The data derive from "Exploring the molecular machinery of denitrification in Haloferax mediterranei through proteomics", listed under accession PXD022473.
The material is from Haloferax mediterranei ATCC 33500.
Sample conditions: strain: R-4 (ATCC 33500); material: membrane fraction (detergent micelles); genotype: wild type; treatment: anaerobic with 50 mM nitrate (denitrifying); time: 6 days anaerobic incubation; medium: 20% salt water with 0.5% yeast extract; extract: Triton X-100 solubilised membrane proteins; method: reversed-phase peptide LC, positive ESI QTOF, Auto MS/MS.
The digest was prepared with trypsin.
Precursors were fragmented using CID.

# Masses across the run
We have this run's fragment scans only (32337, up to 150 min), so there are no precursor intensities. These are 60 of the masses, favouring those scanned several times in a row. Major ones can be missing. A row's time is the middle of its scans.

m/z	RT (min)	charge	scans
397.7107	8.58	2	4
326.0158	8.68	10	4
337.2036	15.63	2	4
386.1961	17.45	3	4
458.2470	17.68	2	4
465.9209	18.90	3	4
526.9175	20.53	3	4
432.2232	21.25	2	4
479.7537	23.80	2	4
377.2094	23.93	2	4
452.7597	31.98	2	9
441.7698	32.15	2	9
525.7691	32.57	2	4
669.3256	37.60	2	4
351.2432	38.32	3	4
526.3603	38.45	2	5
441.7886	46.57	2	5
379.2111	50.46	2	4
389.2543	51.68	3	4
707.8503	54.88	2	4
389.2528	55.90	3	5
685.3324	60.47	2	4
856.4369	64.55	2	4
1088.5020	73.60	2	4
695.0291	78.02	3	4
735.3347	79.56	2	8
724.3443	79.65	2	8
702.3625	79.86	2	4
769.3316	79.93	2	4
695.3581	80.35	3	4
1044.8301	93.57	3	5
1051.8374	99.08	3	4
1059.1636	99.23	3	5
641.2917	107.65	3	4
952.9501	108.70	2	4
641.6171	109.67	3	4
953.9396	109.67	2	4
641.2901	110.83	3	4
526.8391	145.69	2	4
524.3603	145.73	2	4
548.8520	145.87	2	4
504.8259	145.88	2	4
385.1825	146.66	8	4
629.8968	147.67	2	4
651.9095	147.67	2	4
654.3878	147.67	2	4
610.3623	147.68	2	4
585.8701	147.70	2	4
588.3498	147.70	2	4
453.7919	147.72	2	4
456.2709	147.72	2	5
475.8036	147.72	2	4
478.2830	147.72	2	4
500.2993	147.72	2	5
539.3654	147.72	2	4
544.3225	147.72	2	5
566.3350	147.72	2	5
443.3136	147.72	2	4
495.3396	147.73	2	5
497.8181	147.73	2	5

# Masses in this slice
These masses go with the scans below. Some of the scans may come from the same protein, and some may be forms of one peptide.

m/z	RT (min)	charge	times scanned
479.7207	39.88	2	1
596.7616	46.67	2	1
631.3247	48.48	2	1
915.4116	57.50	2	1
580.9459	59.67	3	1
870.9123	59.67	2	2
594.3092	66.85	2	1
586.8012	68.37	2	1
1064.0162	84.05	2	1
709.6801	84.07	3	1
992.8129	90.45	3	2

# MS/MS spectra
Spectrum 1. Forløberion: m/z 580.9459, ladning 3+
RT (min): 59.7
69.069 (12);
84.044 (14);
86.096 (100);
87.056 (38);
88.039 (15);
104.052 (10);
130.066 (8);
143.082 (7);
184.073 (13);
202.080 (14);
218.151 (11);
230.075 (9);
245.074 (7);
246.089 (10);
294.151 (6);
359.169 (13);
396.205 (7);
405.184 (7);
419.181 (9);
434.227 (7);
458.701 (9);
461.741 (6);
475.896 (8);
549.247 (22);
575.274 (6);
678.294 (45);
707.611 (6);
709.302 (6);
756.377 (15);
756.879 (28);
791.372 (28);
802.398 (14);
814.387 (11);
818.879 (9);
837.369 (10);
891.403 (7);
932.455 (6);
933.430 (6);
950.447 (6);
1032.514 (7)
Top hit: NDGVHWQIIEDTDAK, confident
Matched peaks: 86.096 -> imm(L/I); 678.294 -> y(6); 87.056 -> a(1); 791.372 -> y(7); 549.247 -> y(5); 88.039 -> imm(D); 756.377 -> y(13)++; 84.044 -> imm(E-H2O); 202.080 -> a(2); 218.151 -> y(2); 837.369 -> b(7); 419.181 -> b(7)++; 230.075 -> b(2); 434.227 -> y(4); 1032.514 -> y(9); 575.274 -> prec-NH3+++; 709.302 -> b(6); 950.447 -> b(8); 933.430 -> b(8)-NH3; 932.455 -> b(8)-H2O

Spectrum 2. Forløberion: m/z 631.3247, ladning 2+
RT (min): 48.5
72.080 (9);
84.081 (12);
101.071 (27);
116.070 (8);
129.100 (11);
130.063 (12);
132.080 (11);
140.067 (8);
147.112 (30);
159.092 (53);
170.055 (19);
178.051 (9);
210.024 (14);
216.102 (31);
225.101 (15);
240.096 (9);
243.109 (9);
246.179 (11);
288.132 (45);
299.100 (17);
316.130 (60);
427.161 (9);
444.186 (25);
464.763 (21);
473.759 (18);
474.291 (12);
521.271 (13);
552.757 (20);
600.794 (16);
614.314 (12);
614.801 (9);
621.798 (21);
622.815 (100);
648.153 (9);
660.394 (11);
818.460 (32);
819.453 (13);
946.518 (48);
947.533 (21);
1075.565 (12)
Top hit: WEQGTSVDIVK, confident
Matched peaks: 622.815 -> prec-NH3++; 316.130 -> b(2); 159.092 -> imm(W); 946.518 -> y(9); 288.132 -> a(2); 818.460 -> y(8); 147.112 -> y(1); 101.071 -> imm(Q); 444.186 -> b(3); 464.763 -> y(9)-H2O++; 473.759 -> y(9)++; 84.081 -> imm(K-NH3); 1075.565 -> y(10); 474.291 -> y(4); 246.179 -> y(2); 660.394 -> y(6); 427.161 -> b(3)-NH3; 72.080 -> imm(V)

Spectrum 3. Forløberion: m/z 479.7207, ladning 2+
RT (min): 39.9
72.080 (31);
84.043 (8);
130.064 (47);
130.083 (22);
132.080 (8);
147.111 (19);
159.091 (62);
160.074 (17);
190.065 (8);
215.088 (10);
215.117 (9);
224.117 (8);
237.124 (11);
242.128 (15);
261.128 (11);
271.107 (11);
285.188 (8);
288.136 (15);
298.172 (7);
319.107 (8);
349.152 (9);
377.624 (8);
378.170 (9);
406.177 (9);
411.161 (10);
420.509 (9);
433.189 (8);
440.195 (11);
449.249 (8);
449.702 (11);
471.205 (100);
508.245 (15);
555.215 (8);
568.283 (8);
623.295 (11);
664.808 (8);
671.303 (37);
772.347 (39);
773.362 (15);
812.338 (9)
Top hit: WTYTMEK, confident
Matched peaks: 471.205 -> prec-NH3++; 159.091 -> imm(W); 772.347 -> y(6); 671.303 -> y(5); 147.111 -> y(1); 508.245 -> y(4); 288.136 -> b(2); 812.338 -> b(6); 378.170 -> y(6)-NH3++; 433.189 -> b(3)-H2O; 84.043 -> imm(E-H2O)

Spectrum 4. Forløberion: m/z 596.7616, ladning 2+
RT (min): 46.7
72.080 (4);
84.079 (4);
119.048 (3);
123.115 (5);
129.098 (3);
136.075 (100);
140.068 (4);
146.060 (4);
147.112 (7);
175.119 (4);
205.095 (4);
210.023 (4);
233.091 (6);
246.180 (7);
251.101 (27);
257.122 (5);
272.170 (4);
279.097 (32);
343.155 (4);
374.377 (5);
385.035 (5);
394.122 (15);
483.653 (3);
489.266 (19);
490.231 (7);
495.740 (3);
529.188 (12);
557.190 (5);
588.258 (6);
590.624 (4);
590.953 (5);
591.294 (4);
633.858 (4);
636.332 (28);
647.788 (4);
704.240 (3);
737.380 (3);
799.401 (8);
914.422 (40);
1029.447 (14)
Top hit: YDDYFGGEVK, confident
Matched peaks: 136.075 -> imm(Y); 914.422 -> y(8); 279.097 -> b(2); 636.332 -> y(6); 251.101 -> a(2); 489.266 -> y(5); 394.122 -> b(3); 1029.447 -> y(9); 529.188 -> a(4); 799.401 -> y(7); 147.112 -> y(1); 246.180 -> y(2); 557.190 -> b(4); 205.095 -> FG internal; 72.080 -> imm(V); 84.079 -> imm(K-NH3)

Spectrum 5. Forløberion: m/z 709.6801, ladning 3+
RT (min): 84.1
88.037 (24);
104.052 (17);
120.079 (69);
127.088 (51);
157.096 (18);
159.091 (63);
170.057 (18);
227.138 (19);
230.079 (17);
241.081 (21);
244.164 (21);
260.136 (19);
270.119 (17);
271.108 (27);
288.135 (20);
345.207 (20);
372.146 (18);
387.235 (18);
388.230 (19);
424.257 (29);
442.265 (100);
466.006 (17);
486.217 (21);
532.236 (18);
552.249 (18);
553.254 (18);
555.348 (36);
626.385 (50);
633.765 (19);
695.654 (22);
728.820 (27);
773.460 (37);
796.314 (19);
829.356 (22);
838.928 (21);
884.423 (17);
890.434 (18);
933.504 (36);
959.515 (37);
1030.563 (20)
Top hit: WTYTMEK(+43.01)NADAFAIPTPK, fairly confident
Matched peaks: 442.265 -> y(4); 120.079 -> imm(F); 159.091 -> imm(W); 626.385 -> y(6); 959.515 -> y(9); 773.460 -> y(7); 555.348 -> y(5); 424.257 -> y(4)-H2O; 244.164 -> y(2); 838.928 -> y(15)++; 288.135 -> b(2); 345.207 -> y(3); 1030.563 -> y(10); 633.765 -> b(10)-NH3++; 260.136 -> a(2); 227.138 -> y(2)-NH3; 387.235 -> y(7)++; 552.249 -> b(4); 104.052 -> imm(M); 270.119 -> b(2)-H2O

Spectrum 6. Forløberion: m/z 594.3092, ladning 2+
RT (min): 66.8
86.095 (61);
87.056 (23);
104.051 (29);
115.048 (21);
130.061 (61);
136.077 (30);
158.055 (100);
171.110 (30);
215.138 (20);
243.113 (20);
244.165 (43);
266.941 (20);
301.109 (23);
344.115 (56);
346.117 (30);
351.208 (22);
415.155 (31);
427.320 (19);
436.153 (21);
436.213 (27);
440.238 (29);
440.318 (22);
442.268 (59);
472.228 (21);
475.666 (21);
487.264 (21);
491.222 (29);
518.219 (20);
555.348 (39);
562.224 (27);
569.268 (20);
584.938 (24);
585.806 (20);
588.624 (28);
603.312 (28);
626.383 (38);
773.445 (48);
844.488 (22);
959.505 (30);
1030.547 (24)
Relative to scan 5, this peptide measures about 939.41 Da lighter. The peaks in common include that scan's y(2), y(4), y(5), y(6), y(7), y(9) and y(10).
Top hit: (+43.01)-NADAFAIPTPK, fairly confident
Matched peaks: 158.055 -> b(1); 130.061 -> a(1); 86.095 -> imm(L/I); 442.268 -> y(4); 344.115 -> b(3); 773.445 -> y(7); 244.165 -> y(2); 555.348 -> y(5); 626.383 -> y(6); 415.155 -> b(4); 959.505 -> y(9); 562.224 -> b(5); 1030.547 -> y(10); 87.056 -> imm(N); 844.488 -> y(8)

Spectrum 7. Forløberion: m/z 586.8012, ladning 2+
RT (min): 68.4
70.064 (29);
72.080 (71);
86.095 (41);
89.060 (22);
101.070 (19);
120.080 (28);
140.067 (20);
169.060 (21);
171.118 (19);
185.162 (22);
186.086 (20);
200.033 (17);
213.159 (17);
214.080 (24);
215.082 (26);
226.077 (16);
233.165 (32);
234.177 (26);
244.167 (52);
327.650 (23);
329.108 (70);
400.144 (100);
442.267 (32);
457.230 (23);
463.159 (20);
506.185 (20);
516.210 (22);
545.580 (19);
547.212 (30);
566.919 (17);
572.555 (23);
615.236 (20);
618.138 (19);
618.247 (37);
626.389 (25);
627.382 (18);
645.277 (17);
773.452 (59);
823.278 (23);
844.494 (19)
Compared with scan 6, the neutral mass is about 15.02 Da lighter. Recurring here: scan 6's y(2), y(4), y(6), y(7) and y(8). Shifted by that mass: that scan's b(3) to 329.108, b(4) to 400.144, b(5) to 547.212.
Top hit: (+27.99)-NADAFAIPTPK, fairly confident
Matched peaks: 400.144 -> b(4); 329.108 -> b(3); 773.452 -> y(7); 244.167 -> y(2); 86.095 -> imm(L/I); 618.247 -> b(6); 442.267 -> y(4); 547.212 -> b(5); 70.064 -> imm(P); 120.080 -> imm(F); 626.389 -> y(6); 214.080 -> b(2); 186.086 -> a(2); 844.494 -> y(8)

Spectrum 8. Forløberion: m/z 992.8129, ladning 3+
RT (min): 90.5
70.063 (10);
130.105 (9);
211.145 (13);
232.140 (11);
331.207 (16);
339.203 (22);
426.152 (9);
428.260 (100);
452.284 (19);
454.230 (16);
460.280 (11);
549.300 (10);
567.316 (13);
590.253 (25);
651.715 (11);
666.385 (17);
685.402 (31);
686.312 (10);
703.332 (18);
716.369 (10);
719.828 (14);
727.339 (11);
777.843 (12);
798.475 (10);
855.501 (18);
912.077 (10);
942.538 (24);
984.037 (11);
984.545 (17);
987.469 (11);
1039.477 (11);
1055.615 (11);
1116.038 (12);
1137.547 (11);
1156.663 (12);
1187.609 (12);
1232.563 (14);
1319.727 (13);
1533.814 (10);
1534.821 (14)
Top hit: NADAFAIPTPK(+43.01)YDPSLVNVEETDDVGR, doubtful
Matched peaks: 590.253 -> b(6); 703.332 -> b(7); 331.207 -> y(3); 1232.563 -> y(11); 232.140 -> y(2); 1137.547 -> y(20)++; 70.063 -> imm(P); 686.312 -> b(7)-NH3

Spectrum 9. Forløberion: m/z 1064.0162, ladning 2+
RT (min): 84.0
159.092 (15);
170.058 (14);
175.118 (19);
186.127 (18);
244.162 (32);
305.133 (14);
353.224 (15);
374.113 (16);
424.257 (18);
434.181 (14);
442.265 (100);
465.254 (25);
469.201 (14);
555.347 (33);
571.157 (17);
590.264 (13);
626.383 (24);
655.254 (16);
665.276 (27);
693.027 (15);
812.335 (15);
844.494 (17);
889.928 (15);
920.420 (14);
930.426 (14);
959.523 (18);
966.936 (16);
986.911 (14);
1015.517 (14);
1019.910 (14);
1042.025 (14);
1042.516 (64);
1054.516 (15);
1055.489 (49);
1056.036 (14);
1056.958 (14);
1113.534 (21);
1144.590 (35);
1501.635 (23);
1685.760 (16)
Top hit: (+43.01)-WTYTMEKNADAFAIPTPK, doubtful; else WTYTMEK(+43.01)NADAFAIPTPK, doubtful
Matched peaks (top candidate): 442.265 -> y(4); 1055.489 -> prec-NH3++; 1144.590 -> y(11); 555.347 -> y(5); 244.162 -> y(2); 626.383 -> y(6); 1501.635 -> b(12); 959.523 -> y(9); 424.257 -> y(4)-H2O; 844.494 -> y(8); 1685.760 -> b(14); 159.092 -> imm(W); 889.928 -> y(16)-H2O++

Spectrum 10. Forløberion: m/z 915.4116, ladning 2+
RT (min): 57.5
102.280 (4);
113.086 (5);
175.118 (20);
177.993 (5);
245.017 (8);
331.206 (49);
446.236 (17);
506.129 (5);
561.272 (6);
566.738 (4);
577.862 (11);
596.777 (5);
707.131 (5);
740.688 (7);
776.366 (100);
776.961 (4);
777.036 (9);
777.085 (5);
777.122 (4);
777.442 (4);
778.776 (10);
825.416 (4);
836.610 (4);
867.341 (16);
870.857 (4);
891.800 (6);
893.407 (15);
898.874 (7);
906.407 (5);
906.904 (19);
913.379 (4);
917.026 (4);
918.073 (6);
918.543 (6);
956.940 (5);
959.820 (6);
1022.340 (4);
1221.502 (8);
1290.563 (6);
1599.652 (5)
Top hit: YDPSLVNVEETDDVGR plus a sodium ion in place of a proton (+21.982 Da), site not determined, tentative
Matched peaks: 776.366 -> y(14)++; 331.206 -> y(3); 175.118 -> y(1); 906.904 -> prec-NH3++; 446.236 -> y(4); 561.272 -> y(5); 906.407 -> prec-H2O++

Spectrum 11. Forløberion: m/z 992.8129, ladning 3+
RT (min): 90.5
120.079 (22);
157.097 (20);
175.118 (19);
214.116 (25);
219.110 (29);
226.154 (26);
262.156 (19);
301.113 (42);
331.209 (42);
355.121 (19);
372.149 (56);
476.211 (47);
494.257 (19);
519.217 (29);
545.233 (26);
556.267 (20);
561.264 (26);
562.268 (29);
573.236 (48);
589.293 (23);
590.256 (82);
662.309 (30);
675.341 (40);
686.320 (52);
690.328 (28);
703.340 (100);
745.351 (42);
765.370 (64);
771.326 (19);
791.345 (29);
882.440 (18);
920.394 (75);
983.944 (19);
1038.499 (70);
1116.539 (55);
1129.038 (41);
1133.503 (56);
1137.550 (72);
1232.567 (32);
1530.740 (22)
Top hit: NADAFAIPTPK(+43.01)YDPSLVNVEETDDVGR, fairly confident
Matched peaks: 703.340 -> b(7); 590.256 -> b(6); 920.394 -> y(8); 1137.550 -> y(20)++; 1038.499 -> y(18)++; 765.370 -> y(14)++; 372.149 -> b(4); 1133.503 -> y(10); 686.320 -> b(7)-NH3; 573.236 -> b(6)-NH3; 331.209 -> y(3); 745.351 -> PTPK(+43.01)YD internal; 301.113 -> b(3); 1129.038 -> y(20)-NH3++; 675.341 -> a(7); 1232.567 -> y(11); 662.309 -> y(6); 519.217 -> b(5); 791.345 -> y(7); 219.110 -> AF internal; 561.264 -> y(5); 214.116 -> VN internal; 120.079 -> imm(F); 157.097 -> VG internal; 355.121 -> b(4)-NH3; 175.118 -> y(1)

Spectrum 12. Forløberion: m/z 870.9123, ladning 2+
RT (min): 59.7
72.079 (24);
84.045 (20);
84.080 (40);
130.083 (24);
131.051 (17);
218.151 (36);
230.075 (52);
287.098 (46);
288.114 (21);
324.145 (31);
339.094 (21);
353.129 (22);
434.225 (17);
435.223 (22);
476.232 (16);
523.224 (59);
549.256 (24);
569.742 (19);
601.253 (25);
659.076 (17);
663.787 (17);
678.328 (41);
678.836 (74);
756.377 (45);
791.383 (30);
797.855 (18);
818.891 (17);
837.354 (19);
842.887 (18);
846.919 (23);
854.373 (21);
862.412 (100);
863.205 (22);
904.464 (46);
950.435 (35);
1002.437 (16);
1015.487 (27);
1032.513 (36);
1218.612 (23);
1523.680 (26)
The same neutral mass as scan 1, at another charge and at about the same time. Shared peaks include that scan's b(7), b(8), y(2), y(4), y(5), y(7), y(9) and y(13)++.
Top hit: NDGVHWQIIEDTDAK, confident
Matched peaks: 862.412 -> prec-NH3++; 523.224 -> b(5); 230.075 -> b(2); 904.464 -> y(8); 287.098 -> b(3); 756.377 -> y(13)++; 678.328 -> y(11)++; 84.080 -> imm(K-NH3); 1032.513 -> y(9); 218.151 -> y(2); 950.435 -> b(8); 324.145 -> HW internal; 791.383 -> y(7); 1015.487 -> y(9)-NH3; 1523.680 -> b(13); 549.256 -> y(5); 72.079 -> imm(V); 1218.612 -> y(10); 84.045 -> imm(E-H2O); 837.354 -> b(7); 797.855 -> b(14)++; 434.225 -> y(4)

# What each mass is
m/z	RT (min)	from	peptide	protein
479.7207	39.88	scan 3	WTYTMEK	dppA
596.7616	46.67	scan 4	YDDYFGGEVK	dppA
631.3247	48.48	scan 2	WEQGTSVDIVK	dppA
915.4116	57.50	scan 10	YDPSLVNVEETDDVGR, carrying a sodium ion in place of a proton (+21.982 Da) at an undetermined site (only a guess)	dppA, if the peptide is right
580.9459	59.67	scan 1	NDGVHWQIIEDTDAK	dppA
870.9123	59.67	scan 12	NDGVHWQIIEDTDAK	dppA
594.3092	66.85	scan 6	(+43.01)-NADAFAIPTPK	dppA
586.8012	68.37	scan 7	(+27.99)-NADAFAIPTPK	dppA
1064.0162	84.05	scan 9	(+43.01)-WTYTMEKNADAFAIPTPK (only a guess)	dppA, if the peptide is right
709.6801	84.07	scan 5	WTYTMEK(+43.01)NADAFAIPTPK	dppA
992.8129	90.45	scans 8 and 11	NADAFAIPTPK(+43.01)YDPSLVNVEETDDVGR	dppA

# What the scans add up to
- Scans 1, 2, 3, 4, 5, 6, 7, 11 and 12: 7 peptides of ABC transporter substrate-binding protein (dppA, I3R0P6). These scans cover residues 254-323 of its 615 residues. Scans 8, 9 and 10 may belong here too.